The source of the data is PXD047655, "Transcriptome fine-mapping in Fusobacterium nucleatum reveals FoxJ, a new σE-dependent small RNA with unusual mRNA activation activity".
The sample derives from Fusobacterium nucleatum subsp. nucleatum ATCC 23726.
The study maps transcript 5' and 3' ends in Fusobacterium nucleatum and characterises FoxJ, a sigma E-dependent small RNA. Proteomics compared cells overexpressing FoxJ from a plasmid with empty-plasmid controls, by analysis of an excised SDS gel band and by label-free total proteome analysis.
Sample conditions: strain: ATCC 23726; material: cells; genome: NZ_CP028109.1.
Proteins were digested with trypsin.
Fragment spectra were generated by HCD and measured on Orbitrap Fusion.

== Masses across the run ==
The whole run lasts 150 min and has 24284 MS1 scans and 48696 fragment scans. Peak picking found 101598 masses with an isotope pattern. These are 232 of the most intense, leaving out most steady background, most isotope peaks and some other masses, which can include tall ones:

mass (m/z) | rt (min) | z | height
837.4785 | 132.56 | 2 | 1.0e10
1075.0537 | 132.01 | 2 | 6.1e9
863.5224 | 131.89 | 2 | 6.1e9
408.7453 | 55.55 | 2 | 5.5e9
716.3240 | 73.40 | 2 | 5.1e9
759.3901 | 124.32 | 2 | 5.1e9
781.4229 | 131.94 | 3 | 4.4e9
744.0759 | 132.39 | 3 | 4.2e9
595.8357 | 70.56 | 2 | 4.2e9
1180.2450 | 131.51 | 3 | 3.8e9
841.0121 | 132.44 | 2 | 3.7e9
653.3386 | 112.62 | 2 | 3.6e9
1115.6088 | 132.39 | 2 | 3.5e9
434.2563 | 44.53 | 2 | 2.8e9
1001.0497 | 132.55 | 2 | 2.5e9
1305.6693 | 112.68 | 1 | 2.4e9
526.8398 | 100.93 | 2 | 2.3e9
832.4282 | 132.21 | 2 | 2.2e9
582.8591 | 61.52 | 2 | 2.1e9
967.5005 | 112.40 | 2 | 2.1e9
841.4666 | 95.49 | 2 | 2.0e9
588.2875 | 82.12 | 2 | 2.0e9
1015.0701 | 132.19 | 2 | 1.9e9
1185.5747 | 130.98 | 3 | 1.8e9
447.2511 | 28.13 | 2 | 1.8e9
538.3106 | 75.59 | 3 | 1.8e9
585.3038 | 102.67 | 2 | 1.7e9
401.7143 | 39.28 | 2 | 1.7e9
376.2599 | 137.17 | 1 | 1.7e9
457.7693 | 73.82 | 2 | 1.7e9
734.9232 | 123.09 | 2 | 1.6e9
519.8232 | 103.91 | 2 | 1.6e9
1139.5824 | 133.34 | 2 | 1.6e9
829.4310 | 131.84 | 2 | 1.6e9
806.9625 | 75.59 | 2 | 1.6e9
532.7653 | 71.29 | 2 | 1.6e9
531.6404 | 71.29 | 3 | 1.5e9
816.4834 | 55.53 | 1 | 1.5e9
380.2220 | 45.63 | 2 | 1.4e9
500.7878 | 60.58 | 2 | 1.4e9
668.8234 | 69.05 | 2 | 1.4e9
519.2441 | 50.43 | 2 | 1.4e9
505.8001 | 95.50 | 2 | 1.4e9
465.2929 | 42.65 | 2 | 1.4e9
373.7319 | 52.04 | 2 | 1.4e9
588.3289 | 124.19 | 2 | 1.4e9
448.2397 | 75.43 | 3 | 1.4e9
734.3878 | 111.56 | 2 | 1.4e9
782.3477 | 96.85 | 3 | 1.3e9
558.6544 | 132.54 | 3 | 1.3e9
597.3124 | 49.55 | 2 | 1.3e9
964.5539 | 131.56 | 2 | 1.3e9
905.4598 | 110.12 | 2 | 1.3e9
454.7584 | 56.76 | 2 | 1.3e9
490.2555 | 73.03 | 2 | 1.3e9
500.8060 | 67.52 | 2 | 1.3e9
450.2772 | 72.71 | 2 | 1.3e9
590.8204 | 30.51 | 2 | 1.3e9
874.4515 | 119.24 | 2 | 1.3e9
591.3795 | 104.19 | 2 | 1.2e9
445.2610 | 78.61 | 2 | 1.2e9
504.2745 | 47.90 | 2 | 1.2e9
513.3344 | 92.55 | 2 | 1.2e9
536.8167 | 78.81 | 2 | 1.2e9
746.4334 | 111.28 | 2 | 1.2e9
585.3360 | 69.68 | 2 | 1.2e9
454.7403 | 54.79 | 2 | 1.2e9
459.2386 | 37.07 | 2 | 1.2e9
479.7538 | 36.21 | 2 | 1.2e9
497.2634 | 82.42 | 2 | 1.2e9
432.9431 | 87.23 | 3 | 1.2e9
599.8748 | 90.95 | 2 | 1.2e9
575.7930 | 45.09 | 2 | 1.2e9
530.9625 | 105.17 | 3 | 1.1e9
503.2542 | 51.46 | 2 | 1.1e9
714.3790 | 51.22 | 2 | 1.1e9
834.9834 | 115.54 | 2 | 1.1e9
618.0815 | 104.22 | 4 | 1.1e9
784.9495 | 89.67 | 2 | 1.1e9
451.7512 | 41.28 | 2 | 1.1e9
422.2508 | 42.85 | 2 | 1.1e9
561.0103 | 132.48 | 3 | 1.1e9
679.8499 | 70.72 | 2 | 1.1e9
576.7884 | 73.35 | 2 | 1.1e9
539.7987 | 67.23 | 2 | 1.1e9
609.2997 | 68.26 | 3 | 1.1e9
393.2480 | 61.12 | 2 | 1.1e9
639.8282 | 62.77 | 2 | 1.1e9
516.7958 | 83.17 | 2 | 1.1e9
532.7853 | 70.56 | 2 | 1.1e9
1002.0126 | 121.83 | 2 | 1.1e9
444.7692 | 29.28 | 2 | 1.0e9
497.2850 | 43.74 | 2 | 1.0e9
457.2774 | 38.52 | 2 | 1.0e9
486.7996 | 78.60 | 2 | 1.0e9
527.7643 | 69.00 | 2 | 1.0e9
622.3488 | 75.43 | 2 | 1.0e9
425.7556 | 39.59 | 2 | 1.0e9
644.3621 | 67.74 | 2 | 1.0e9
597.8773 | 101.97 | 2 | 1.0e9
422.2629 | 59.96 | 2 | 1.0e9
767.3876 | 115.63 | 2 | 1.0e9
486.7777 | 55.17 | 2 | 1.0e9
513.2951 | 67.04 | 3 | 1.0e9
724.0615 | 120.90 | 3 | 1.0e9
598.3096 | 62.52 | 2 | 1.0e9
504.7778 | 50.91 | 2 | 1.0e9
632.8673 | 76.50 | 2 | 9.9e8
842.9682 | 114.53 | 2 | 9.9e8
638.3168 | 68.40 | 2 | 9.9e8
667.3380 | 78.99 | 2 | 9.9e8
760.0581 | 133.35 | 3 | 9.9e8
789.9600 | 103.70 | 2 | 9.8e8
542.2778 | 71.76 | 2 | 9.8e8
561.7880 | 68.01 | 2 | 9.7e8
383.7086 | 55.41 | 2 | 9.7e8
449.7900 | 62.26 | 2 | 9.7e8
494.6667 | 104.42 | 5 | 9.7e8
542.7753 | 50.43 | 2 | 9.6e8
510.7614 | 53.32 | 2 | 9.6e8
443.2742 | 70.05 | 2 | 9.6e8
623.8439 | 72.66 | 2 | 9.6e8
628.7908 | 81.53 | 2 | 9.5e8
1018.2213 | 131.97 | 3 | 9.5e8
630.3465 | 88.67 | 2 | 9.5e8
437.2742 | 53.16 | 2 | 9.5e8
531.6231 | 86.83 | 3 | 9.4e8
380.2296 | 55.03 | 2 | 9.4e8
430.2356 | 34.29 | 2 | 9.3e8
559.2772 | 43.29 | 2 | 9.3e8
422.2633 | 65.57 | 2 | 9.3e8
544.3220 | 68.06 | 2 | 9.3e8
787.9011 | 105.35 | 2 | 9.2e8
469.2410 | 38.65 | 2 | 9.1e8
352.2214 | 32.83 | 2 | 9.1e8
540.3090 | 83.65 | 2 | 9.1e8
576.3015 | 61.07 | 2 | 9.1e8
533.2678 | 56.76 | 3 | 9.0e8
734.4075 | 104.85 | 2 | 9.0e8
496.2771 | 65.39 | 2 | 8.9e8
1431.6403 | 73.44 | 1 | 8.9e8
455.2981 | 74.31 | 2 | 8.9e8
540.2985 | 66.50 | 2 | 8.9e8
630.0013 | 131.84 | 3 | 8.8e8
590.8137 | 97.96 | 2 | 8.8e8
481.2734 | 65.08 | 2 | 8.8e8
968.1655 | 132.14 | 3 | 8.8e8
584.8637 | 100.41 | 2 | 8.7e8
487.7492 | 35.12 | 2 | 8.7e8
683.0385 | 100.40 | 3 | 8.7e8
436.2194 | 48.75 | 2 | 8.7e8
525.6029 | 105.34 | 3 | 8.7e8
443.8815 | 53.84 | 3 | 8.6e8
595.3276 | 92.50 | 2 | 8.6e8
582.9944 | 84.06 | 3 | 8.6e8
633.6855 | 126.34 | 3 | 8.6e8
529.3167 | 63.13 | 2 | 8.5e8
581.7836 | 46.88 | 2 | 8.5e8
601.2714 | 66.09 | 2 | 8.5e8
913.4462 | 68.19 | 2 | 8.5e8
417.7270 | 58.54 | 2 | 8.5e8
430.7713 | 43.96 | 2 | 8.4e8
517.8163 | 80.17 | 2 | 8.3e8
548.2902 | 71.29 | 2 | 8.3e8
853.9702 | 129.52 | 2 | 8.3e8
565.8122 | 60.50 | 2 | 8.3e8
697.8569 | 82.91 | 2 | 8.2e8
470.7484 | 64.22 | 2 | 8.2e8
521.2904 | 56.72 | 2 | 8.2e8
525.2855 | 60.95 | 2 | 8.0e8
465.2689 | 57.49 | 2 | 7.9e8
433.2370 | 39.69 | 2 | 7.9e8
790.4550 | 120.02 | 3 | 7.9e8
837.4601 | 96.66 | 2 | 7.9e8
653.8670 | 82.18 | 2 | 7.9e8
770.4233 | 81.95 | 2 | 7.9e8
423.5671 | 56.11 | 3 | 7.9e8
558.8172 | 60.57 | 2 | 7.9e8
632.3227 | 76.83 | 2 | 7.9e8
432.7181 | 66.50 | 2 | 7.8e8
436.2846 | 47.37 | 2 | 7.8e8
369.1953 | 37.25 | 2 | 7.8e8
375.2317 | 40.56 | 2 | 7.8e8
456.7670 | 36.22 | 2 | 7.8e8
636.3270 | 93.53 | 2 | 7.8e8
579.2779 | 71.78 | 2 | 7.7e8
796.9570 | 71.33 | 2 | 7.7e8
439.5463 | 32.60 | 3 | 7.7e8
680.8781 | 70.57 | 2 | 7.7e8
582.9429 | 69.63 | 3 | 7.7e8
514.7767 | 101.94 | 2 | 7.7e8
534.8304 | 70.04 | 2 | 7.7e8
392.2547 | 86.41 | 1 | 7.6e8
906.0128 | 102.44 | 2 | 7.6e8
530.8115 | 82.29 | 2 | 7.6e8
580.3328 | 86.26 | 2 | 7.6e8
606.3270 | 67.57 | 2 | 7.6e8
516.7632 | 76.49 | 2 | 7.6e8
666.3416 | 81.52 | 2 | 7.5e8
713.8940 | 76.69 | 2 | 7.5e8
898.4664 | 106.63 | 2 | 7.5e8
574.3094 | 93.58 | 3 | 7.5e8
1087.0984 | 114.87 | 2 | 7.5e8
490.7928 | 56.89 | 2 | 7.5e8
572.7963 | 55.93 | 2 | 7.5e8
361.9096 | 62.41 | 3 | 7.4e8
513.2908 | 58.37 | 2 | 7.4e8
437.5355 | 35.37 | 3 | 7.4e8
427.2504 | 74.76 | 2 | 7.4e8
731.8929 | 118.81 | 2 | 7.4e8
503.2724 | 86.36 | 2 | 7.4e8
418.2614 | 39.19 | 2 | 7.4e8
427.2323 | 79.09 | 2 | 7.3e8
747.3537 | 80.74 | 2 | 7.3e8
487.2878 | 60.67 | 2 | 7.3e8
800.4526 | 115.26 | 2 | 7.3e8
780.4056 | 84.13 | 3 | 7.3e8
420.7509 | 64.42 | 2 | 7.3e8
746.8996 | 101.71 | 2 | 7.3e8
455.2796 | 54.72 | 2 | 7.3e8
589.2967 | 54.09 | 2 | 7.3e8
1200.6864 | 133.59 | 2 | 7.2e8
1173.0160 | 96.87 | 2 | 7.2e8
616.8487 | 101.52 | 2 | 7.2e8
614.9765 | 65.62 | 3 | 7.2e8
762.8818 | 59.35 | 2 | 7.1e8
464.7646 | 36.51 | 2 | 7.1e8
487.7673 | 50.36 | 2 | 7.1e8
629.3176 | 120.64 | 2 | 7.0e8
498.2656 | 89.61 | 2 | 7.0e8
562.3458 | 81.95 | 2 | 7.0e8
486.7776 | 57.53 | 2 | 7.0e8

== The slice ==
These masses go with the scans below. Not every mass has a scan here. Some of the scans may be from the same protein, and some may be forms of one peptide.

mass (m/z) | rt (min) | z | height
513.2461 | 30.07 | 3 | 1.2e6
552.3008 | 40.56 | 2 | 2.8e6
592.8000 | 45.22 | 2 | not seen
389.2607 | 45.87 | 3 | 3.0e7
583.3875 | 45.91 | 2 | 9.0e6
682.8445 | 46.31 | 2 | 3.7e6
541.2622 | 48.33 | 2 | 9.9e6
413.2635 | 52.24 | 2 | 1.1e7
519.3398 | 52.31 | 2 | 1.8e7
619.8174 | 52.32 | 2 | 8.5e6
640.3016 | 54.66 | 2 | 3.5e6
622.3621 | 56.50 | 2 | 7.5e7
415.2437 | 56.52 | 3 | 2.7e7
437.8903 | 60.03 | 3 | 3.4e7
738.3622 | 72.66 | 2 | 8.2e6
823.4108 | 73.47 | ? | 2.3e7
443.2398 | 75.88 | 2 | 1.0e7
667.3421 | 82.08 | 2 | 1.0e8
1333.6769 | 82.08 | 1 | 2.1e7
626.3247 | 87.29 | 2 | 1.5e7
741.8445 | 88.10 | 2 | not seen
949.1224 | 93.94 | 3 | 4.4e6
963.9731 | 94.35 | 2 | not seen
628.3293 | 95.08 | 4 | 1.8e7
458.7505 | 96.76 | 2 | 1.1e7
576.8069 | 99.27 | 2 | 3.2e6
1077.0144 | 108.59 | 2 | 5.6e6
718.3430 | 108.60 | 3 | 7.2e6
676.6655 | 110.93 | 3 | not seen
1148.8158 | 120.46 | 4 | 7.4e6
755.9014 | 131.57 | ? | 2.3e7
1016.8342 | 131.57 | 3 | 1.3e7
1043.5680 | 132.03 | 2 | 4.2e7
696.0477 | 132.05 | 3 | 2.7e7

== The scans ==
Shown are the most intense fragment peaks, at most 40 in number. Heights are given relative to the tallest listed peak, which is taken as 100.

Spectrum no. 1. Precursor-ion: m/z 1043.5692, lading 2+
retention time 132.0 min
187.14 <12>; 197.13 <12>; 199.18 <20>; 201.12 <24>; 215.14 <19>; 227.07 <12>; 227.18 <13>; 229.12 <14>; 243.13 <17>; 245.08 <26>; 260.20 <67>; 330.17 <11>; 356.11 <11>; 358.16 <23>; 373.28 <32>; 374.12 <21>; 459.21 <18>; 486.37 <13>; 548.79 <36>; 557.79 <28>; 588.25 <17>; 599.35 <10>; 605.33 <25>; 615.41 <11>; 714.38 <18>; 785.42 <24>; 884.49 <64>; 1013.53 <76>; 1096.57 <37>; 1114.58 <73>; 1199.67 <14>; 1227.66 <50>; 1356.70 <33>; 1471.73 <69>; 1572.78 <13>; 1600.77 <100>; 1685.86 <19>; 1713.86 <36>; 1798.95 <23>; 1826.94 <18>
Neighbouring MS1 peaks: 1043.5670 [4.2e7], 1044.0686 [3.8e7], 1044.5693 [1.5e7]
Match: DITLRDAVETIEDEIIIK
Estimated confidence: confident
Assignments: internal IT-CO = 187.14, internal IT-H2O = 197.13, internal II-CO = 199.18, a2 = 201.12, internal IT = 215.14, internal ED-H2O = 227.07, internal II = 227.18, b2 = 229.12, internal IE = 243.13, internal ED = 245.08, y2 = 260.20, b3 = 330.17, internal EDE-H2O = 356.11, internal IED = 358.16, y3 = 373.28, internal EDE = 374.12, internal TIED = 459.21, y4 = 486.37, b10-H2O++ = 548.79, b10++ = 557.79, b5 = 599.35, b11-H2O++ = 605.33, y5 = 615.41, b6 = 714.38, b7 = 785.42, b8 = 884.49, b9 = 1013.53, b10-H2O = 1096.57, b10 = 1114.58, a11 = 1199.67, b11 = 1227.66, b12 = 1356.70, b13 = 1471.73, a14 = 1572.78, b14 = 1600.77, a15 = 1685.86, b15 = 1713.86, a16 = 1798.95, b16 = 1826.94

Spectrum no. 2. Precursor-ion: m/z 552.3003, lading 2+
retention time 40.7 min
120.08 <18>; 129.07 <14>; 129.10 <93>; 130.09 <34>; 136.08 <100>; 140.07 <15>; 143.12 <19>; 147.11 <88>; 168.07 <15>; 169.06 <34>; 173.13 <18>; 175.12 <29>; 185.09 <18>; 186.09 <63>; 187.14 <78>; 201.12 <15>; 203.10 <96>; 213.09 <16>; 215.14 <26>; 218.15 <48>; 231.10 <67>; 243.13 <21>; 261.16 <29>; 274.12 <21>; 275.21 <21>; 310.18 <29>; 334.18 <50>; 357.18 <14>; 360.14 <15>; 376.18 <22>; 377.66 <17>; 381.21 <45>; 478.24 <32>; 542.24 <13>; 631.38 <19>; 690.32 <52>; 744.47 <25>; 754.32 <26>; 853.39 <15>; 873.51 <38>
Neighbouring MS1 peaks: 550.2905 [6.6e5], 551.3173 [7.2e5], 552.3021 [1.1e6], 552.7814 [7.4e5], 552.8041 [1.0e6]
Match: TEELENLKK
Estimated confidence: confident
Assignments: y1-H2O = 129.10, y1-NH3 = 130.09, y1 = 147.11, a2 = 203.10, b2-H2O = 213.09, b2 = 231.10, y2 = 275.21, internal LEN = 357.18, b3 = 360.14, y5 = 631.38, y6 = 744.47, y7 = 873.51

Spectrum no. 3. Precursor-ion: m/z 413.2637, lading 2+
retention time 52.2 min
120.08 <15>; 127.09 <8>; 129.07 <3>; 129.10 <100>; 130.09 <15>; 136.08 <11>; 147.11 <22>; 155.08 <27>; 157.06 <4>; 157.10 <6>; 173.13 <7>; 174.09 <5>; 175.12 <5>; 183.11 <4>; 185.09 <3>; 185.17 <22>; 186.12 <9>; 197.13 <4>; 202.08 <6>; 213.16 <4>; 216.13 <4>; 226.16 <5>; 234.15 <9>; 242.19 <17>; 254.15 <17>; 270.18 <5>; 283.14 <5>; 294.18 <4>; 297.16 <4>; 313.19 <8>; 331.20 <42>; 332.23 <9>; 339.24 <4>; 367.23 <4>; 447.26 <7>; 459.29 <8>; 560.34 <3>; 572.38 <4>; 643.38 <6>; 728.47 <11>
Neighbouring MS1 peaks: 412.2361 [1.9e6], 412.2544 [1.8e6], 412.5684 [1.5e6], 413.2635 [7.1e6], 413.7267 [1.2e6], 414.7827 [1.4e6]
Match: PGVLKPSK
Estimated confidence: confident
Assignments: a2 = 127.09, y1-H2O = 129.10, y1-NH3 = 130.09, y1 = 147.11, b2 = 155.08, internal GV = 157.10, internal PS = 185.09, internal VL-CO = 185.17, internal VL = 213.16, y2-H2O = 216.13, a3 = 226.16, y2 = 234.15, internal LK = 242.19, b3 = 254.15, internal GVL = 270.18, y3-H2O = 313.19, y3 = 331.20, a4 = 339.24, b4 = 367.23, y4 = 459.29, y5 = 572.38, y7 = 728.47

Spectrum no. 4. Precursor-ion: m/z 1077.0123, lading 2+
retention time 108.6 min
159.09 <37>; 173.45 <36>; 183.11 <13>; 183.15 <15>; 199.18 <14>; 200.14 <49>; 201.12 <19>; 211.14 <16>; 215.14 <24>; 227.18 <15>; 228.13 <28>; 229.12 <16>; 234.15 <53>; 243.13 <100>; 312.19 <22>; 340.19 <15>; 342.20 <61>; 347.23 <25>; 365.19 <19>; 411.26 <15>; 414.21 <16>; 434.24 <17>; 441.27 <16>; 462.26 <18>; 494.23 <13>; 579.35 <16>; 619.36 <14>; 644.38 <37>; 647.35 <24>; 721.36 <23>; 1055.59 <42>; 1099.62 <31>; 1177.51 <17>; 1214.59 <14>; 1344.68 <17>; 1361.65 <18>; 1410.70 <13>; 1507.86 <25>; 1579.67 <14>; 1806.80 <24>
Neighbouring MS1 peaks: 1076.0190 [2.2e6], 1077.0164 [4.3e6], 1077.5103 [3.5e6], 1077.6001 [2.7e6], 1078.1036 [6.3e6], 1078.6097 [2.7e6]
Match: NLWTDIRDEAFSNEDLSK
Estimated confidence: probable
Assignments: imm W = 159.09, a2 = 200.14, b2 = 228.13, y2 = 234.15, y3 = 347.23, b3 = 414.21, y4 = 462.26, b10 = 1214.59, b11 = 1361.65, b15 = 1806.80

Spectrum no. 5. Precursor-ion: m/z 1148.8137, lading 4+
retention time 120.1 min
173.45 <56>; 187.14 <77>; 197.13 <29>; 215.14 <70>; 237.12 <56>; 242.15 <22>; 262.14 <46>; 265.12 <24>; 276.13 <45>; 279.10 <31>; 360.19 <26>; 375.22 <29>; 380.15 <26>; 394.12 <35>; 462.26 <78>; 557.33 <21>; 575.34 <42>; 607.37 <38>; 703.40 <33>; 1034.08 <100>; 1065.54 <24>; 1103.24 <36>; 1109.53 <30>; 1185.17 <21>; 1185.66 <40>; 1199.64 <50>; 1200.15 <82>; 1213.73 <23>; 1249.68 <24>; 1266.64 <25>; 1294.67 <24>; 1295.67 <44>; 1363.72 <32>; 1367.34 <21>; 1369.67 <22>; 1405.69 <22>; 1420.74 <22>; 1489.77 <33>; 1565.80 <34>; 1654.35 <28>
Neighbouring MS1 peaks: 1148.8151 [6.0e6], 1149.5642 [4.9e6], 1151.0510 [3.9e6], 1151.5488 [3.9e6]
Match: LTYDDSTNEFVITDHDNNVTTEPATQEVLDRLQIQLSLDK via the M+1 peak
Estimated confidence: unlikely
Next best: LTYDDSTNEFVITDHDN[Deamidated]NVTTEPATQEVLDRLQIQLSLDK, unlikely; LTYDDSTNEFVITDHDNN[Deamidated]VTTEPATQEVLDRLQIQLSLDK, unlikely; LTYDDSTN[Deamidated]EFVITDHDNNVTTEPATQEVLDRLQIQLSLDK, unlikely
Assignments, assuming the first: a2 = 187.14, b2-H2O = 197.13, b2 = 215.14, internal TY-CO = 237.12, internal LQ = 242.15, y2 = 262.14, internal TY = 265.12, internal YD = 279.10, b3-H2O = 360.19, y3 = 375.22, internal TYD = 380.15, internal YDD = 394.12, y4 = 462.26, y5 = 575.34, y10++ = 607.37, y6 = 703.40, y18++ = 1034.08, y21++ = 1199.64, y21++ isotope = 1200.15, y10 = 1213.73, y25++ = 1420.74

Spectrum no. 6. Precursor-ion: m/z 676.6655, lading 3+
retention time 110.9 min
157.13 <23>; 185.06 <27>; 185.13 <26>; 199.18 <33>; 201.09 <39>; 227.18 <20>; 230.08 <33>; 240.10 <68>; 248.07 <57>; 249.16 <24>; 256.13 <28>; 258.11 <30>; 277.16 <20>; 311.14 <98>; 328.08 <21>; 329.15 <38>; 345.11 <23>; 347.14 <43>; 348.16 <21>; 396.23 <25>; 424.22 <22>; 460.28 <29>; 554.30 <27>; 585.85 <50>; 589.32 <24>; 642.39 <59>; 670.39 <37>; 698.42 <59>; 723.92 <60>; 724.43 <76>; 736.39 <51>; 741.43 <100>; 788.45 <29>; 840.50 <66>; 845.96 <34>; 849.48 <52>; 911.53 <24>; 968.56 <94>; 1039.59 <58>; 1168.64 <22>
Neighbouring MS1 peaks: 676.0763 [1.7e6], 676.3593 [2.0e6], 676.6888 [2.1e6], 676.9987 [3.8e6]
Match: SC[Carbamidomethyl]VVGQTSC[Carbamidomethyl]SIIFEALEK
Estimated confidence: probable
Assignments: b2 = 248.07, b3 = 347.14, y4 = 460.28, y5 = 589.32, y6 = 736.39, y7 = 849.48

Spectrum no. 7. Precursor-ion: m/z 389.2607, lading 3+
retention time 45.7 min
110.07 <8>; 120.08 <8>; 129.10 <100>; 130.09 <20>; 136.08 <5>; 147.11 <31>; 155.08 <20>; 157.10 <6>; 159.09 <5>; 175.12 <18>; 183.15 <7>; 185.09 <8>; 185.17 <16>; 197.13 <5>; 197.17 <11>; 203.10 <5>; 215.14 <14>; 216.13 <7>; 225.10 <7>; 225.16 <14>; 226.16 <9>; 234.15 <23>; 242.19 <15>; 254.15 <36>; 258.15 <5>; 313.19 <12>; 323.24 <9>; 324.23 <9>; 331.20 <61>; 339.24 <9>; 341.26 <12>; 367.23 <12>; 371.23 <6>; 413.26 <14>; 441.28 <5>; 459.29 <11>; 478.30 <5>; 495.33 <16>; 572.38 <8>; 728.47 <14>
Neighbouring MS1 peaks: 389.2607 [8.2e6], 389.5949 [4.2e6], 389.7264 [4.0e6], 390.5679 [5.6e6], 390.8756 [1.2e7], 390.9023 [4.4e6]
Against scan 3, this peptide measures about 340.25 Da heavier. Shared peaks include that scan's y1, y2, y3, y4, y5 and y7. Shifted by that mass: scan 3's b2 to 495.33 (b5 here).
Match: KLVPGVLKPSK
Estimated confidence: confident
Assignments: y1-H2O = 129.10, y1-NH3 = 130.09, y1 = 147.11, internal PG = 155.08, y3-H2O++ = 157.10, internal PS = 185.09, internal VP = 197.13, y2-H2O = 216.13, b2-NH3 = 225.16, internal KP = 226.16, y2 = 234.15, b2 = 242.19, internal VPG = 254.15, y3-H2O = 313.19, b3-H2O = 323.24, b3-NH3 = 324.23, y3 = 331.20, internal LKP = 339.24, b3 = 341.26, internal LVPG = 367.23, y8++ = 413.26, y4-H2O = 441.28, y4 = 459.29, b5-NH3 = 478.30, b5 = 495.33, y5 = 572.38, y7 = 728.47

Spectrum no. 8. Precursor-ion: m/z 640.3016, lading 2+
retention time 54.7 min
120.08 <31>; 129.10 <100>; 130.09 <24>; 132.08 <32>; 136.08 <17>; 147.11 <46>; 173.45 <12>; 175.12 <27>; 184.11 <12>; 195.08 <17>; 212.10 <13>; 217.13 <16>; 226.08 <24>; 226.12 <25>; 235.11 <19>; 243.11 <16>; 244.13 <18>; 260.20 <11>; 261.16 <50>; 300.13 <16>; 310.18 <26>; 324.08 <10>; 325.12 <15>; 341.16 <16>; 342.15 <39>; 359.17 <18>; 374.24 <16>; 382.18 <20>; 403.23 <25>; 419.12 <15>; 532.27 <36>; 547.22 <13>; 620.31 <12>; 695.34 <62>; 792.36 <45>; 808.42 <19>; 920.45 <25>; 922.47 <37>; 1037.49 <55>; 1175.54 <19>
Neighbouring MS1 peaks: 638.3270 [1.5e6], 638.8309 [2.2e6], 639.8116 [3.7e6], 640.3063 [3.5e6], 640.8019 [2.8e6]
Match: NQDNLYEVER
Estimated confidence: confident
Assignments: imm Y = 136.08, y1 = 175.12, b2-NH3 = 226.08, b2 = 243.11, y3 = 403.23, y4 = 532.27, y5 = 695.34, y6 = 808.42, y7 = 922.47, y8 = 1037.49
Probable co-eluting peptide: NPFKGDMDINK, 2+, precursor 639.81. Ions: y1 = 147.11, b2 = 212.10, y2 = 261.16, b3 = 359.17, y3 = 374.24, y5 = 620.31, y7 = 792.36, y8 = 920.45

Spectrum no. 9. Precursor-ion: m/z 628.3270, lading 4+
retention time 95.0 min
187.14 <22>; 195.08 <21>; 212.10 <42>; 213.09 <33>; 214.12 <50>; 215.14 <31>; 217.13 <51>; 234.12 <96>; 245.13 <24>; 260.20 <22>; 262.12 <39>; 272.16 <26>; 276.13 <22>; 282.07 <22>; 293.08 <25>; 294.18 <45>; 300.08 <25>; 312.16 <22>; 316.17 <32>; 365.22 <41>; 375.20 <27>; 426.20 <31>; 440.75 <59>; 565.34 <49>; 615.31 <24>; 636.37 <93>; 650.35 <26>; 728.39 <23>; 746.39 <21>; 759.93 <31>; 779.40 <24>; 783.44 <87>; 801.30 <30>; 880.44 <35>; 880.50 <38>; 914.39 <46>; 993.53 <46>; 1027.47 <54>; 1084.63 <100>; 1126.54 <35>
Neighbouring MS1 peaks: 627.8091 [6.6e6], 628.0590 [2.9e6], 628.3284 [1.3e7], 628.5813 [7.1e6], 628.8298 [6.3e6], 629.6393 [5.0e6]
Match: VNFQELTC[Carbamidomethyl]PTHVPLKIEDEIK
Estimated confidence: possible
Next best: VNFQELTC[Carbamidomethyl]PTHVPIKIEDEIK, possible
Leucine and isoleucine cannot be told apart here.
Assignments, assuming the first: b2 = 214.12, y2 = 260.20, y6 = 746.39, y13++ = 759.93, y9 = 1084.63

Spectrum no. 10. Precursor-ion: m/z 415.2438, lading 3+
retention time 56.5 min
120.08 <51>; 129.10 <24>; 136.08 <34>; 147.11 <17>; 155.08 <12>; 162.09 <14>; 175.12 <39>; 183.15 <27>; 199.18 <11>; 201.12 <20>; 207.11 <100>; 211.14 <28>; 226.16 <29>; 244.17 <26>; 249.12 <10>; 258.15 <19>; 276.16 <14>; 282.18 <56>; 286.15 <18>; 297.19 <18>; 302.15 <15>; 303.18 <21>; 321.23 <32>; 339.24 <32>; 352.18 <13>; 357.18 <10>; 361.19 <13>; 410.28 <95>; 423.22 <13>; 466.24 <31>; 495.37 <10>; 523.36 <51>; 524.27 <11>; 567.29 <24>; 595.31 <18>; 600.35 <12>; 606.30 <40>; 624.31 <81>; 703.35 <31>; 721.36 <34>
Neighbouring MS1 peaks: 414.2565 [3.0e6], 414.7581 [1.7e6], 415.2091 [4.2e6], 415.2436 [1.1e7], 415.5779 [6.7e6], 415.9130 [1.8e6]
Match: KPIAIPGTYQR
Estimated confidence: confident
Assignments: imm Y = 136.08, internal PG = 155.08, y1 = 175.12, internal PI-CO = 183.15, internal PI = 211.14, b2 = 226.16, internal PIA = 282.18, y2-NH3 = 286.15, y2 = 303.18, b3-H2O = 321.23, b3 = 339.24, y6-H2O++ = 352.18, y6++ = 361.19, b4 = 410.28, y3 = 466.24, a5 = 495.37, b5 = 523.36, y4 = 567.29, y5-H2O = 606.30, y5 = 624.31, y6-H2O = 703.35, y6 = 721.36

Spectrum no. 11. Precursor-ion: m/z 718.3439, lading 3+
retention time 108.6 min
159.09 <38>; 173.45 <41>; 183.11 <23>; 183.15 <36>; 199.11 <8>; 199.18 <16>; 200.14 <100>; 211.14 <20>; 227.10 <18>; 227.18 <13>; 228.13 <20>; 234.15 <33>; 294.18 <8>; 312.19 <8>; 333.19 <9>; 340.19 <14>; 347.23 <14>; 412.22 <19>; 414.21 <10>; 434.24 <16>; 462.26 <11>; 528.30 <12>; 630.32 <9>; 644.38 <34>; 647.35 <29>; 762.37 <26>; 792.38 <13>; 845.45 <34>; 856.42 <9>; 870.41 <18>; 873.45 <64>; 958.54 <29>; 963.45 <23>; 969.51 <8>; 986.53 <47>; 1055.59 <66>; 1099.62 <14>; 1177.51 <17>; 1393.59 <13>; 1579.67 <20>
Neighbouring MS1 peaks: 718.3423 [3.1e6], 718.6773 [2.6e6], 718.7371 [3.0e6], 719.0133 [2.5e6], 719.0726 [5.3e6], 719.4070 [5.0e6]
Same neutral mass as scan 4, at another charge and at about the same time. Shared peaks include that scan's b2, b3, y2, y3 and y4.
Match: NLWTDIRDEAFSNEDLSK
Estimated confidence: probable
Assignments: imm W = 159.09, a2 = 200.14, b2 = 228.13, y2 = 234.15, y3 = 347.23, b3 = 414.21, y4 = 462.26, y13++ = 762.37, y7 = 792.38, y15++ = 870.41, y16++ = 963.45

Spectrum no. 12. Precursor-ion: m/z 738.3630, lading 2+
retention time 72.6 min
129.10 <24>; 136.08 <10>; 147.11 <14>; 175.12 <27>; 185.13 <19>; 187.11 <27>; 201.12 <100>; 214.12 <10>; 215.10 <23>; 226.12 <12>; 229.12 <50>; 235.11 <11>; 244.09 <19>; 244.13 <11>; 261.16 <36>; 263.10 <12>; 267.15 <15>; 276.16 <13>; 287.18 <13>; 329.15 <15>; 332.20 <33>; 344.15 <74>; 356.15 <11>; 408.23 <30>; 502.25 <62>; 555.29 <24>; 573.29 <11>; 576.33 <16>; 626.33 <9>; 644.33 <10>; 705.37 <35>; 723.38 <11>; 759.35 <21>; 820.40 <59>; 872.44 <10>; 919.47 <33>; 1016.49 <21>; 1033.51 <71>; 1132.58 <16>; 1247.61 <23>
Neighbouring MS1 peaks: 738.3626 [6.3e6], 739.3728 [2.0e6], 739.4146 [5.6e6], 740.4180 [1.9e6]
Match: DIDVNVDELC[Carbamidomethyl]KR
Estimated confidence: confident
Assignments: y1 = 175.12, internal DV-CO = 187.11, a2 = 201.12, internal VN = 214.12, internal DV = 215.10, b2 = 229.12, internal DVN = 329.15, b3 = 344.15, y4 = 576.33, y5 = 705.37, y6 = 820.40, y7 = 919.47, y8-NH3 = 1016.49, y8 = 1033.51, y9 = 1132.58, y10 = 1247.61

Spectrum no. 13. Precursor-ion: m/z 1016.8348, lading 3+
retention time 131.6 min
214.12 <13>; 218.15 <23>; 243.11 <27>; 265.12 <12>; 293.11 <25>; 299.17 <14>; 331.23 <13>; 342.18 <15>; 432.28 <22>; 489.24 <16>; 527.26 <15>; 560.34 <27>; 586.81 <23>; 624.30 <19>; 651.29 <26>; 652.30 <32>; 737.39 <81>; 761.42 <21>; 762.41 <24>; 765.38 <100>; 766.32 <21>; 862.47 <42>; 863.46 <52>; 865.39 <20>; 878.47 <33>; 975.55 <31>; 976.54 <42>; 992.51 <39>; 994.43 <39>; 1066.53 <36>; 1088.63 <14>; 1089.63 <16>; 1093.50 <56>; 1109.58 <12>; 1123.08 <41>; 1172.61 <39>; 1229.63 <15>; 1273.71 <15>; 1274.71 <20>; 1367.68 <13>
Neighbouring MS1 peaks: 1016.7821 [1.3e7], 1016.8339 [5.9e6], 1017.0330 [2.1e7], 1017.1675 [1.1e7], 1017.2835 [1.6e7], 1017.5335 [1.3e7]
Match: TTNSELAESLVGLLGGADNIVEVDNC[Carbamidomethyl]TTR
Estimated confidence: possible
Assignments: y5 = 651.29, y11-NH3++ = 652.30, y6 = 766.32, y7 = 865.39, y8 = 994.43, y9 = 1093.50

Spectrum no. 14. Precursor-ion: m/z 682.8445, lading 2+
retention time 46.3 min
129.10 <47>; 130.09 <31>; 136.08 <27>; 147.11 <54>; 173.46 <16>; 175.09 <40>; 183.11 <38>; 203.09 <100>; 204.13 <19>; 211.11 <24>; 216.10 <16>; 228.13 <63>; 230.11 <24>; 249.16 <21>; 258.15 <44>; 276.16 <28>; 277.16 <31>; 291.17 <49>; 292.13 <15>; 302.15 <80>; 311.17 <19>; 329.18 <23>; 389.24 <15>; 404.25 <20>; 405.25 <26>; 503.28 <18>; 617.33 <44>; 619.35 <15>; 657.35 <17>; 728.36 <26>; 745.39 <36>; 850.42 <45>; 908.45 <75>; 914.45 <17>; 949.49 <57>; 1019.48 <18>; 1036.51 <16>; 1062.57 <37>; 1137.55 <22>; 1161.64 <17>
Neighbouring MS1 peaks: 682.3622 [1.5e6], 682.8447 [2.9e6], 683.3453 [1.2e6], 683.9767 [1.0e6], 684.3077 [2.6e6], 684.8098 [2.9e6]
Match: LNTQYQNNIEK
Estimated confidence: confident
Assignments: y1-H2O = 129.10, y1-NH3 = 130.09, imm Y = 136.08, y1 = 147.11, b2-NH3 = 211.11, internal NT = 216.10, b2 = 228.13, internal TQ = 230.11, y2-H2O = 258.15, y2 = 276.16, internal QY = 292.13, b3-H2O = 311.17, b3 = 329.18, y3 = 389.24, y4 = 503.28, y5 = 617.33, y6-NH3 = 728.36, y6 = 745.39, y7 = 908.45, y8-NH3 = 1019.48, y8 = 1036.51, y9 = 1137.55

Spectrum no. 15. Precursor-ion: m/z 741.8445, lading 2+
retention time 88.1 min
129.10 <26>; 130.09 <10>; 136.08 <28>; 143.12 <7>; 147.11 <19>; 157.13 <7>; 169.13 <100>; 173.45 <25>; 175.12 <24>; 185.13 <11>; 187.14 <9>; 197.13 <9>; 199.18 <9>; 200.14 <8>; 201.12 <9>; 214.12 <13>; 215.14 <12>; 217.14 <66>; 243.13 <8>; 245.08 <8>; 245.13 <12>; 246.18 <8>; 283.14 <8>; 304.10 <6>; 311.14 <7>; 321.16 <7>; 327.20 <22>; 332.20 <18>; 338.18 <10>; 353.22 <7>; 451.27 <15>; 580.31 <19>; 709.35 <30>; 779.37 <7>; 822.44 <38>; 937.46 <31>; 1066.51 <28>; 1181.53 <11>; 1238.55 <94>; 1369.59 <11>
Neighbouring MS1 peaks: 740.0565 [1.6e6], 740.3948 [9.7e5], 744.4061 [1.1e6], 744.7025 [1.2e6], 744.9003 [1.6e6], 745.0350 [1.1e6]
Match: LMGDEDIEELYR
Estimated confidence: confident
Assignments: imm Y = 136.08, y1 = 175.12, internal IE-CO = 215.14, a2 = 217.14, internal IE = 243.13, internal DE = 245.08, b2 = 245.13, internal MGD = 304.10, y2-NH3 = 321.16, y2 = 338.18, y3 = 451.27, y4 = 580.31, y5 = 709.35, y6 = 822.44, y7 = 937.46, y8 = 1066.51, y9 = 1181.53, y10 = 1238.55, y11 = 1369.59

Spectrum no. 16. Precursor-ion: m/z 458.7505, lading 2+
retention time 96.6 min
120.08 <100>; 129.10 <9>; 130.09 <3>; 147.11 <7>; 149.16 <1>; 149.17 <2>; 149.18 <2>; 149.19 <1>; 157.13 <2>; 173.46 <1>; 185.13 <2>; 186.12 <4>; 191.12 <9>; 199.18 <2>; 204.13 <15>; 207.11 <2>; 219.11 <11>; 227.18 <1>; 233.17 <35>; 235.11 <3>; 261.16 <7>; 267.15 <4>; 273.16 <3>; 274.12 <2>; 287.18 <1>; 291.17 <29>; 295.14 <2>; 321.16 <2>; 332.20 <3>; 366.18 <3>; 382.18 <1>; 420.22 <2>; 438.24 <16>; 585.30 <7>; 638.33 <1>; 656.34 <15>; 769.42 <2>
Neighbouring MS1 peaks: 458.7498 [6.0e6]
Match: FLAFFSGK
Estimated confidence: confident
Assignments: imm F = 120.08, y1-H2O = 129.10, y1-NH3 = 130.09, y1 = 147.11, internal LA-CO = 157.13, internal LA = 185.13, y2-H2O = 186.12, internal AF-CO = 191.12, y2 = 204.13, internal FS-CO = 207.11, internal AF = 219.11, a2 = 233.17, internal FS = 235.11, b2 = 261.16, internal FF-CO = 267.15, y3-H2O = 273.16, y3 = 291.17, internal FF = 295.14, b3 = 332.20, internal AFF = 366.18, internal FFS = 382.18, y4-H2O = 420.22, y4 = 438.24, y5 = 585.30, y6-H2O = 638.33, y6 = 656.34, y7 = 769.42

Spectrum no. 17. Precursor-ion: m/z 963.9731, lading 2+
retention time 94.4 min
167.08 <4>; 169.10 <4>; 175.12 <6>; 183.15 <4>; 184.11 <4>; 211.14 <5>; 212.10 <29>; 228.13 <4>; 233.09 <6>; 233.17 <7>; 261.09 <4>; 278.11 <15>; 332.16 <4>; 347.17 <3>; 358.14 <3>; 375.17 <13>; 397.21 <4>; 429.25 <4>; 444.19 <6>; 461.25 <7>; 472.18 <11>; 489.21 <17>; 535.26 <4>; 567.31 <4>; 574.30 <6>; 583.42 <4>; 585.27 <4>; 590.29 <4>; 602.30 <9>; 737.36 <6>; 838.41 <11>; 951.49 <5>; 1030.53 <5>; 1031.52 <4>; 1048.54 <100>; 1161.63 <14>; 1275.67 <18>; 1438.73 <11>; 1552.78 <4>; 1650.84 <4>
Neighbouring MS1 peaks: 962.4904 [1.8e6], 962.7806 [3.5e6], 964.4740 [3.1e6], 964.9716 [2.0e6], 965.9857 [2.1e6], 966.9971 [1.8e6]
Match: YNPNYNLPITFEQASR
Estimated confidence: confident
Assignments: y1 = 175.12, internal LP-CO = 183.15, internal NP-CO = 184.11, internal LP = 211.14, internal NP = 212.10, internal NL = 228.13, b2-NH3 = 261.09, b2 = 278.11, a3 = 347.17, b3-NH3 = 358.14, b3 = 375.17, y4 = 461.25, b4-NH3 = 472.18, b4 = 489.21, y5 = 590.29, internal PNYNL = 602.30, y6 = 737.36, y7 = 838.41, y8 = 951.49, y9-H2O = 1030.53, y9-NH3 = 1031.52, y9 = 1048.54, y10 = 1161.63, y11 = 1275.67, y12 = 1438.73, y13 = 1552.78

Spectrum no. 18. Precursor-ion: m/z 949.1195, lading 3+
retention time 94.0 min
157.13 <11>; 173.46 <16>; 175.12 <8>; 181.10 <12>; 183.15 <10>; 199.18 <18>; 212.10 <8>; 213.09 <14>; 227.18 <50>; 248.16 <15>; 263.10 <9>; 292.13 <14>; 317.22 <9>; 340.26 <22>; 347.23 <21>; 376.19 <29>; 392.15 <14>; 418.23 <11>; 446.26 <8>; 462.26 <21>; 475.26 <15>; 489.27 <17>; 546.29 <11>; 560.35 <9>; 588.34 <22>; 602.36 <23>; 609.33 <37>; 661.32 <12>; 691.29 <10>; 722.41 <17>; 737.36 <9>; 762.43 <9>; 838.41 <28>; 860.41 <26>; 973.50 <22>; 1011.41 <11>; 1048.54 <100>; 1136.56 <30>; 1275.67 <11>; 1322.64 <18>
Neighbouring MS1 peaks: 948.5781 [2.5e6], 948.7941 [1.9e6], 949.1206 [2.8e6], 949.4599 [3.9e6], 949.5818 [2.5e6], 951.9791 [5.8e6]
Match: IAPDYDDKYNPNYNLPITFEQASR via the M+1 peak
Estimated confidence: unlikely
Next best: IAPDYDDKYN[Deamidated]PNYNLPITFEQASR, unlikely; IAPDYDDKYNPN[Deamidated]YNLPITFEQASR, unlikely
Deamidation and a 13C precursor both add about 1 Da.
Assignments, assuming the first: a2 = 157.13, y1 = 175.12, y6 = 737.36, y7 = 838.41, y9 = 1048.54, y11 = 1275.67

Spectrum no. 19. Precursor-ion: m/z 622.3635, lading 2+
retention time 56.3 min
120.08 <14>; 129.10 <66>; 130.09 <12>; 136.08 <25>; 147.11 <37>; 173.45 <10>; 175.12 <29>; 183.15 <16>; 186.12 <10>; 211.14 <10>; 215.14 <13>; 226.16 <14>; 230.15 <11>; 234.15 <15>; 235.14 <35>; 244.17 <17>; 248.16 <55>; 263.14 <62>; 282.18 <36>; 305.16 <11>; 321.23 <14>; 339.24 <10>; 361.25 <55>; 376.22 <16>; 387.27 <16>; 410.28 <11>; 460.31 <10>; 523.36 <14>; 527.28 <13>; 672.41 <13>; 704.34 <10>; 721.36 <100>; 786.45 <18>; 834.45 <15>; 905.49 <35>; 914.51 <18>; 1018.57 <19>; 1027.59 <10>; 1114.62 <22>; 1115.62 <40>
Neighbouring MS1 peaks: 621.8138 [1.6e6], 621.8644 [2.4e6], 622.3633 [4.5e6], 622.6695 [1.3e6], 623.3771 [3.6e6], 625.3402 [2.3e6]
Same neutral mass as scan 10, in a different charge state and at about the same time. Shared peaks include scan 10's b2, b3, b4, b5, y1 and y6.
Match: KPIAIPGTYQR
Estimated confidence: confident
Assignments: imm Y = 136.08, y1 = 175.12, b2 = 226.16, internal PIA = 282.18, b3-H2O = 321.23, b3 = 339.24, b4 = 410.28, b5 = 523.36, y6-NH3 = 704.34, y6 = 721.36, y7 = 834.45, y8 = 905.49, y9 = 1018.57, y10 = 1115.62

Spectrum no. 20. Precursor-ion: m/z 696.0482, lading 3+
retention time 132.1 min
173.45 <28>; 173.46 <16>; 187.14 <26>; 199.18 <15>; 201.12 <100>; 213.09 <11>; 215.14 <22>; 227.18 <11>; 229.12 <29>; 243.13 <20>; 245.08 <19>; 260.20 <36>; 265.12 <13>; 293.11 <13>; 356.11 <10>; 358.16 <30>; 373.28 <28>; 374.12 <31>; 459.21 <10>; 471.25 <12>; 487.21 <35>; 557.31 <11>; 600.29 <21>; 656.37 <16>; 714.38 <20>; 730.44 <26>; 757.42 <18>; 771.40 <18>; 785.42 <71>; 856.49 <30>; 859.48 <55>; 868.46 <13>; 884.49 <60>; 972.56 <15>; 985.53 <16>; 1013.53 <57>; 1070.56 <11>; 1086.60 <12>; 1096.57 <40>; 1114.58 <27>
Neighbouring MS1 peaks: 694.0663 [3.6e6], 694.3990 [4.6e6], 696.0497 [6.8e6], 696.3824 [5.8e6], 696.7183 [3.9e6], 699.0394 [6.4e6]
The same neutral mass as scan 1, at another charge and at about the same time. Recurring here: that scan's b2, b6, b7, b8, b9, b10, y2 and y3.
Match: DITLRDAVETIEDEIIIK
Estimated confidence: confident
Assignments: y3++ = 187.14, internal II-CO = 199.18, a2 = 201.12, internal IT = 215.14, internal II = 227.18, b2 = 229.12, internal IE = 243.13, internal ED = 245.08, y2 = 260.20, internal EDE-H2O = 356.11, internal IED = 358.16, y3 = 373.28, internal EDE = 374.12, internal TIED = 459.21, internal DEII = 471.25, internal IEDE = 487.21, b6 = 714.38, y6 = 730.44, a7 = 757.42, b7 = 785.42, a8 = 856.49, y7 = 859.48, b8 = 884.49, y8 = 972.56, a9 = 985.53, b9 = 1013.53, b10-H2O = 1096.57, b10 = 1114.58

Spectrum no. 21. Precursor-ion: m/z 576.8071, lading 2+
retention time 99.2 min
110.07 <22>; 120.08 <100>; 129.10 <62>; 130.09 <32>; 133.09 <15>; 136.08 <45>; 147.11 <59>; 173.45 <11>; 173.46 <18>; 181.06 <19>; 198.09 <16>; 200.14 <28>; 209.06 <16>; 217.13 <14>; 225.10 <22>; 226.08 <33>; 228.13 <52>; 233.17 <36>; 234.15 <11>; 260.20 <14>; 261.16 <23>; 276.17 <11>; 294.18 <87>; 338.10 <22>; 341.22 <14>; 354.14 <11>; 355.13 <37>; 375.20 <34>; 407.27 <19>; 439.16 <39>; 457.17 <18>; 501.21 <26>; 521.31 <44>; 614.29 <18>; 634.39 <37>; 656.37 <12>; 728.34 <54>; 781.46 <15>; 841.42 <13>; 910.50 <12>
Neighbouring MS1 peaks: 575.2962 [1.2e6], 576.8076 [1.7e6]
Match: QNEFINIFK
Estimated confidence: confident
Assignments: imm F = 120.08, y1-H2O = 129.10, y1-NH3 = 130.09, y1 = 147.11, internal IN-CO = 200.14, b2-H2O = 225.10, b2-NH3 = 226.08, internal IN = 228.13, y4++ = 261.16, y2-H2O = 276.17, y2 = 294.18, internal INI = 341.22, b3-H2O = 354.14, b3-NH3 = 355.13, internal FIN = 375.20, y3 = 407.27, b4-H2O = 501.21, y4 = 521.31, b5-H2O = 614.29, y5 = 634.39, b6-H2O = 728.34, y6 = 781.46, b7-H2O = 841.42, y7 = 910.50

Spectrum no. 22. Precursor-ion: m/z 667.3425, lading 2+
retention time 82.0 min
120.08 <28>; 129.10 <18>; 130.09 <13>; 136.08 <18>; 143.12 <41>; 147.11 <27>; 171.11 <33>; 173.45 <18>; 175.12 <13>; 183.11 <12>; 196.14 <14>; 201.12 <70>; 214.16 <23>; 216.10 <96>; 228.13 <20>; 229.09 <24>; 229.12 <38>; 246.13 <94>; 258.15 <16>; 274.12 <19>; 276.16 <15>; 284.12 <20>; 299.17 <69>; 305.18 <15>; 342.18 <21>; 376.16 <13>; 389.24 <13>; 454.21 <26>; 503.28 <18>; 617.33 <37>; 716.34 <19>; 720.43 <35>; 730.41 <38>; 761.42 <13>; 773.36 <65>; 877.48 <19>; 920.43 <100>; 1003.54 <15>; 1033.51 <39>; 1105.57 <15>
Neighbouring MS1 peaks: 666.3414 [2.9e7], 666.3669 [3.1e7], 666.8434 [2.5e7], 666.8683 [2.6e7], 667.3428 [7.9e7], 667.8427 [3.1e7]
Match: VENNFLNNLEK
Estimated confidence: confident
Assignments: imm F = 120.08, y1-H2O = 129.10, y1-NH3 = 130.09, y1 = 147.11, a2 = 201.12, b2 = 229.12, y2-H2O = 258.15, y2 = 276.16, internal LNN = 342.18, internal NNF = 376.16, y3 = 389.24, y4 = 503.28, y5 = 617.33, y6 = 730.41, y7 = 877.48, y9 = 1105.57

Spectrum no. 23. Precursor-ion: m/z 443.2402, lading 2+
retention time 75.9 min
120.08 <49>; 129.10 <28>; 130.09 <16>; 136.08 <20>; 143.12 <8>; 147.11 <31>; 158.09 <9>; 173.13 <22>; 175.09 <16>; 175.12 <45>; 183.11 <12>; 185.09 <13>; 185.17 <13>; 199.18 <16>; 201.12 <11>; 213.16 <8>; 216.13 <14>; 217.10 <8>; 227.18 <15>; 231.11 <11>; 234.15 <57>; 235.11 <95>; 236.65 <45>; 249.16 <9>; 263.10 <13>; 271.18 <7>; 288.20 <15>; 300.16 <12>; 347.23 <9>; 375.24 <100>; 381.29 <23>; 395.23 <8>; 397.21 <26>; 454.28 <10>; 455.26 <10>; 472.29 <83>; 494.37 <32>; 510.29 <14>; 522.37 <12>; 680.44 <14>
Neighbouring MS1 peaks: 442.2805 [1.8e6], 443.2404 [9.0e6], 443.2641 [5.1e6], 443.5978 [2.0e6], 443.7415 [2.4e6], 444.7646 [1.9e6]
Match: DFILYSK
Estimated confidence: confident
Assignments: imm F = 120.08, y1-H2O = 129.10, y1-NH3 = 130.09, imm Y = 136.08, y1 = 147.11, y2-H2O = 216.13, y2 = 234.15, a2 = 235.11, b2 = 263.10, y3 = 397.21, y4 = 510.29

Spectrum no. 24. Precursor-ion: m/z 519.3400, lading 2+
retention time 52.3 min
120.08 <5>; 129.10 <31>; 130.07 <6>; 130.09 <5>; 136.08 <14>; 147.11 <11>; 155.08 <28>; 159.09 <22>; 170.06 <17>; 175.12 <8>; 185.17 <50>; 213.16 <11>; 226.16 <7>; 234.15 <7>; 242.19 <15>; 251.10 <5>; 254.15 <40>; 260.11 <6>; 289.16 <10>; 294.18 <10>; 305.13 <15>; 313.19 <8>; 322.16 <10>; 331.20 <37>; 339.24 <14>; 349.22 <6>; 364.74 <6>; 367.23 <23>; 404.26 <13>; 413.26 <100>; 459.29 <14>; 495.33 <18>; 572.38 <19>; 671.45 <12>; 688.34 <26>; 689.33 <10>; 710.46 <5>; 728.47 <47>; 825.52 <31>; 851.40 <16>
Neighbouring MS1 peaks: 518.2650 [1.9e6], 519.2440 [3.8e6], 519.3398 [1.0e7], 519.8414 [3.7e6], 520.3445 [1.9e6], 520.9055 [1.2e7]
Relative to scan 7, this peptide measures about 128.09 Da lighter. Shared peaks include scan 7's y1, y2, y3, y4, y5, y7 and y8++. Shifted by that mass: that scan's b3 to 213.16 (b2 here), b5 to 367.23 (b4 here).
Match: LVPGVLKPSK
Estimated confidence: confident
Assignments: y1-H2O = 129.10, y1-NH3 = 130.09, y1 = 147.11, internal PG = 155.08, a2 = 185.17, b2 = 213.16, internal KP = 226.16, y2 = 234.15, internal LK = 242.19, internal VPG = 254.15, y3-H2O = 313.19, y3 = 331.20, a4 = 339.24, y7++ = 364.74, b4 = 367.23, y8-H2O++ = 404.26, y8++ = 413.26, y4 = 459.29, internal PGVLK = 495.33, y5 = 572.38, y6 = 671.45, y7-H2O = 710.46, y7 = 728.47, y8 = 825.52

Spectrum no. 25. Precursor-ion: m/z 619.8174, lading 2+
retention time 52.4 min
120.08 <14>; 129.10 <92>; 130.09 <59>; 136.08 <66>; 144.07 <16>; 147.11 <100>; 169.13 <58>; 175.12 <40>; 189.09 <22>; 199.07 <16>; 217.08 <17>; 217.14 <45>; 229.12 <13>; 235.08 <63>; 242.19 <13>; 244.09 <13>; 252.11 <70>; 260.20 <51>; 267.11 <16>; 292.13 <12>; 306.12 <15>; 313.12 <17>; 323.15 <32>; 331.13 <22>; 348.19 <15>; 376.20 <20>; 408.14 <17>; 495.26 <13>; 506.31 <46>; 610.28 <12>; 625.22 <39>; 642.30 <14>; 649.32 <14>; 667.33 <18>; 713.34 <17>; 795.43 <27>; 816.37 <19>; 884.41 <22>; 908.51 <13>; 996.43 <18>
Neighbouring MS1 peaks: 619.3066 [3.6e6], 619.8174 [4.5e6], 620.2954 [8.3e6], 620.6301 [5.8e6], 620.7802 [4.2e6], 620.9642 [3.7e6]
Match: DTNLKDEYIK
Estimated confidence: confident
Assignments: y1-H2O = 129.10, y1-NH3 = 130.09, imm Y = 136.08, y1 = 147.11, a2 = 189.09, b2-H2O = 199.07, b2 = 217.08, y2-H2O = 242.19, y2 = 260.20, b3-H2O = 313.12, b3 = 331.13, internal DEY = 408.14, y5-H2O = 649.32, y5 = 667.33, y6 = 795.43, b7 = 816.37, y7 = 908.51
Probable co-eluting peptide: NHAYGVAYVHENEDIK, 3+, precursor 620.30. Ions: b2 = 252.11, b3 = 323.15, b6 = 642.30, b7 = 713.34, y7 = 884.41

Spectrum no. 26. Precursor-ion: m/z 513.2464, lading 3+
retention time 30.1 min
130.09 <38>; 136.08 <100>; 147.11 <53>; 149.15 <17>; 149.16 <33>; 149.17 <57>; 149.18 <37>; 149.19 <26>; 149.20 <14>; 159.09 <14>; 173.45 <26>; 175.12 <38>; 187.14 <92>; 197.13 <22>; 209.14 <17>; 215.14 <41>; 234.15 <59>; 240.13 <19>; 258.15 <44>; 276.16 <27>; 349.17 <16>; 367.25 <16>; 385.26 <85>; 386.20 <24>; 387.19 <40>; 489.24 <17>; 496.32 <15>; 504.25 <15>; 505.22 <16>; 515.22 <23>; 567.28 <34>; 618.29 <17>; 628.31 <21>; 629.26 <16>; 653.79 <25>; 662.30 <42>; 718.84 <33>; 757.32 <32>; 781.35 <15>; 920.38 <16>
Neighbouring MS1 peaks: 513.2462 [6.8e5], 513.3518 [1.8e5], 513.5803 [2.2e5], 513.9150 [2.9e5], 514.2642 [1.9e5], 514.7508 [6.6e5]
Match: unidentified

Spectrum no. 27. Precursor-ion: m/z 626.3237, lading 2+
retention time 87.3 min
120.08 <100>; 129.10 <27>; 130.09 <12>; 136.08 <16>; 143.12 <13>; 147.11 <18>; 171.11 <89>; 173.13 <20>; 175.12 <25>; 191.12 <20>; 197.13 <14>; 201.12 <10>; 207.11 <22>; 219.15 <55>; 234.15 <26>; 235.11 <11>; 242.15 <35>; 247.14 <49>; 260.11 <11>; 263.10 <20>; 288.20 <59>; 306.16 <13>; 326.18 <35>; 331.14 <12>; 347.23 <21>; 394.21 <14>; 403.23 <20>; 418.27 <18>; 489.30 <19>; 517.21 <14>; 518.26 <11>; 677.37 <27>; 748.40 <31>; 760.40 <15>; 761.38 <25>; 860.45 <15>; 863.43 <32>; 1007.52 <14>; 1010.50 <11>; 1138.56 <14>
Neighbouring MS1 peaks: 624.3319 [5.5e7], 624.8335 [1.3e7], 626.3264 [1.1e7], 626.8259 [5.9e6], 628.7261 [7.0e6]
Match: IGAFDAGMAALSK
Estimated confidence: confident
Assignments: imm F = 120.08, y1-H2O = 129.10, y1-NH3 = 130.09, a2 = 143.12, y1 = 147.11, b2 = 171.11, internal LS-CO = 173.13, internal LS = 201.12, y2 = 234.15, internal FD-CO = 235.11, b3 = 242.15, internal AGM = 260.11, internal FD = 263.10, internal AGMA = 331.14, y3 = 347.23, y4 = 418.27, y5 = 489.30, y7 = 677.37, y8 = 748.40, y9 = 863.43, y10 = 1010.50, y12 = 1138.56

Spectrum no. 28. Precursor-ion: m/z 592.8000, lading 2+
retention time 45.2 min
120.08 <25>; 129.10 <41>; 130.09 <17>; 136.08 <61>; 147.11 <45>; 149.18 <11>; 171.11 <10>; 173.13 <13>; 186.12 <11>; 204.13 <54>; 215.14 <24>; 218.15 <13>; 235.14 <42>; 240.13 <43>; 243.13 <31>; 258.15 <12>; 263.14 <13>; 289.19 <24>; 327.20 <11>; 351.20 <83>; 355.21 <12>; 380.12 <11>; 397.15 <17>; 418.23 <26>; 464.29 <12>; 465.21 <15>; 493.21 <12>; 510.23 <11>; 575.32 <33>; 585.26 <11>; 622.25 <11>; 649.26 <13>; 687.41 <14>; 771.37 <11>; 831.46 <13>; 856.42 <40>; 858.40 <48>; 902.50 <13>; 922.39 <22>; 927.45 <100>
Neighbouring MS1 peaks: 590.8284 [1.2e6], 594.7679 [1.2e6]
Match: KERGC[Carbamidomethyl]YMIK
Estimated confidence: possible
Assignments: y1-H2O = 129.10, y1-NH3 = 130.09, imm Y = 136.08, y1 = 147.11, b2-H2O = 240.13, b2 = 258.15, y6 = 771.37, y7 = 927.45

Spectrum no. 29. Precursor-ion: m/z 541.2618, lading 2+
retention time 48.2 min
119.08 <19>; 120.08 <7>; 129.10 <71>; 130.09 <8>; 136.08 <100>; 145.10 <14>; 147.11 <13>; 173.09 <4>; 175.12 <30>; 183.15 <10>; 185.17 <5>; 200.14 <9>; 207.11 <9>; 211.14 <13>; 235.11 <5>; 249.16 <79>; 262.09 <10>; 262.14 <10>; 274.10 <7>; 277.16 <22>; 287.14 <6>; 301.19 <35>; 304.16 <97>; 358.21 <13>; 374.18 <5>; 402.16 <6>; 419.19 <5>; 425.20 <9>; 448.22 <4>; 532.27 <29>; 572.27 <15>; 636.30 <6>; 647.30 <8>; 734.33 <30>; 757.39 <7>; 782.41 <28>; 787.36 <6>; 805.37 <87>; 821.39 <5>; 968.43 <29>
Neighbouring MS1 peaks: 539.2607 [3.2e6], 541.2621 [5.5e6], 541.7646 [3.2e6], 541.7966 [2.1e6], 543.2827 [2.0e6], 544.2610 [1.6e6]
Match: IYASDIDER
Estimated confidence: confident
Assignments: imm Y = 136.08, y1 = 175.12, internal YA-CO = 207.11, internal YA = 235.11, a2 = 249.16, internal ASD = 274.10, b2 = 277.16, y2-NH3 = 287.14, y2 = 304.16, y3-NH3 = 402.16, y3 = 419.19, y4 = 532.27, y5 = 647.30, y6 = 734.33, y7-H2O = 787.36, y7 = 805.37, y8 = 968.43

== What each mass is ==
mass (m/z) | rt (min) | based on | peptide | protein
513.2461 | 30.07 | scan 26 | unknown | -
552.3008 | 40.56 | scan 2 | TEELENLKK | RecF/RecN/SMC N-terminal domain protein (D5RFU7)
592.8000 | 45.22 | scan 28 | KERGC[Carbamidomethyl]YMIK (uncertain) | Acetyltransferase, GNAT family (D5REV4), if the peptide is right
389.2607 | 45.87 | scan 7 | KLVPGVLKPSK | nagE
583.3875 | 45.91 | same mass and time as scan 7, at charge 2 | KLVPGVLKPSK | nagE
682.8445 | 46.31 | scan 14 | LNTQYQNNIEK | RecF/RecN/SMC N-terminal domain protein (D5RFU7)
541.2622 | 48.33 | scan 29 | IYASDIDER | Uncharacterized protein (D5RC02)
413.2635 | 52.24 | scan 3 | PGVLKPSK | nagE
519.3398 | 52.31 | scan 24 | LVPGVLKPSK | nagE
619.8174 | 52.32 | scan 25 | DTNLKDEYIK | Uncharacterized protein (D5RC02)
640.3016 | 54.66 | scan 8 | NQDNLYEVER | Uncharacterized protein (D5RC02)
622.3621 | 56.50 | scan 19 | KPIAIPGTYQR | C4-dicarboxylate anaerobic carrier (D5RCY4)
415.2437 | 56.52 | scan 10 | KPIAIPGTYQR | C4-dicarboxylate anaerobic carrier (D5RCY4)
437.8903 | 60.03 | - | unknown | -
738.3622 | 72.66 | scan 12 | DIDVNVDELC[Carbamidomethyl]KR | Acetyltransferase, GNAT family (D5REV4)
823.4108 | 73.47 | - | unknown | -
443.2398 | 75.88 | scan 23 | DFILYSK | Acetyltransferase, GNAT family (D5REV4)
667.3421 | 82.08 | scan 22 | VENNFLNNLEK | Transcriptional regulator, Rrf2 family (D5RCK7)
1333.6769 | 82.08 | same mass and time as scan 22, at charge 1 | VENNFLNNLEK | Transcriptional regulator, Rrf2 family (D5RCK7)
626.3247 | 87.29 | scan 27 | IGAFDAGMAALSK | C4-dicarboxylate anaerobic carrier (D5RCY4)
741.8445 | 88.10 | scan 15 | LMGDEDIEELYR | Uncharacterized protein (D5RC02)
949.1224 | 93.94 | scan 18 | IAPDYDDKYNPNYNLPITFEQASR via the M+1 peak (only a guess) | Peptidase propeptide and YPEB domain protein (D5RAJ2), if the peptide is right
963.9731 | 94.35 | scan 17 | YNPNYNLPITFEQASR | Peptidase propeptide and YPEB domain protein (D5RAJ2)
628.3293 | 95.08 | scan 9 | VNFQELTC[Carbamidomethyl]PTHVPLKIEDEIK (I or L uncertain) | Transcriptional regulator, Rrf2 family (D5RCK7)
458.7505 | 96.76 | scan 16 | FLAFFSGK | nagE
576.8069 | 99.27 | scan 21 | QNEFINIFK | RecF/RecN/SMC N-terminal domain protein (D5RFU7)
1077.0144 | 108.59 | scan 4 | NLWTDIRDEAFSNEDLSK | Uncharacterized protein (D5RC02)
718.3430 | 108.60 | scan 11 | NLWTDIRDEAFSNEDLSK | Uncharacterized protein (D5RC02)
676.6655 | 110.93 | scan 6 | SC[Carbamidomethyl]VVGQTSC[Carbamidomethyl]SIIFEALEK | Transcriptional regulator, Rrf2 family (D5RCK7)
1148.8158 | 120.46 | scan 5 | LTYDDSTNEFVITDHDNNVTTEPATQEVLDRLQIQLSLDK via the M+1 peak (only a guess) | C4-dicarboxylate anaerobic carrier (D5RCY4), if the peptide is right
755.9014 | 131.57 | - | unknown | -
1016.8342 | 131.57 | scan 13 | TTNSELAESLVGLLGGADNIVEVDNC[Carbamidomethyl]TTR (uncertain) | nagE, if the peptide is right
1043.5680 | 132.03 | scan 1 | DITLRDAVETIEDEIIIK | Transcriptional regulator, Rrf2 family (D5RCK7)
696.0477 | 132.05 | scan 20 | DITLRDAVETIEDEIIIK | Transcriptional regulator, Rrf2 family (D5RCK7)

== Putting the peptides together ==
- Scans 1, 6, 9, 20 and 22: 4 peptides of Transcriptional regulator, Rrf2 family (HMPREF0397_0942, D5RCK7). These scans cover residues 73-90 and 93-142 of its 142 residues.
- Scans 2, 14 and 21: 3 peptides of RecF/RecN/SMC N-terminal domain protein (HMPREF0397_2082, D5RFU7). These scans cover residues 140-148, 319-329 and 499-507 of its 923 residues.
- Scans 3, 7, 16 and 24: 4 peptides of PTS system, N-acetylglucosamine-specific IIBC component (nagE, D5REM5). These scans cover residues 144-151 and 455-465 of its 489 residues. Scan 13 may belong here too.
- Scans 4, 8, 11, 15, 25 and 29: 5 peptides of Uncharacterized protein (HMPREF0397_0737, D5RC02). These scans cover residues 232-249, 253-261, 308-319, 408-417 and 462-471 of its 593 residues.
- Scans 10, 19 and 27: 2 peptides of C4-dicarboxylate anaerobic carrier (HMPREF0397_1069, D5RCY4). These scans cover residues 87-97 and 139-151 of its 505 residues. Scan 5 may belong here too.
- Scans 12 and 23: 2 peptides of Acetyltransferase, GNAT family (HMPREF0397_1739, D5REV4). These scans cover residues 62-73 and 170-176 of its 178 residues. Scan 28 may belong here too.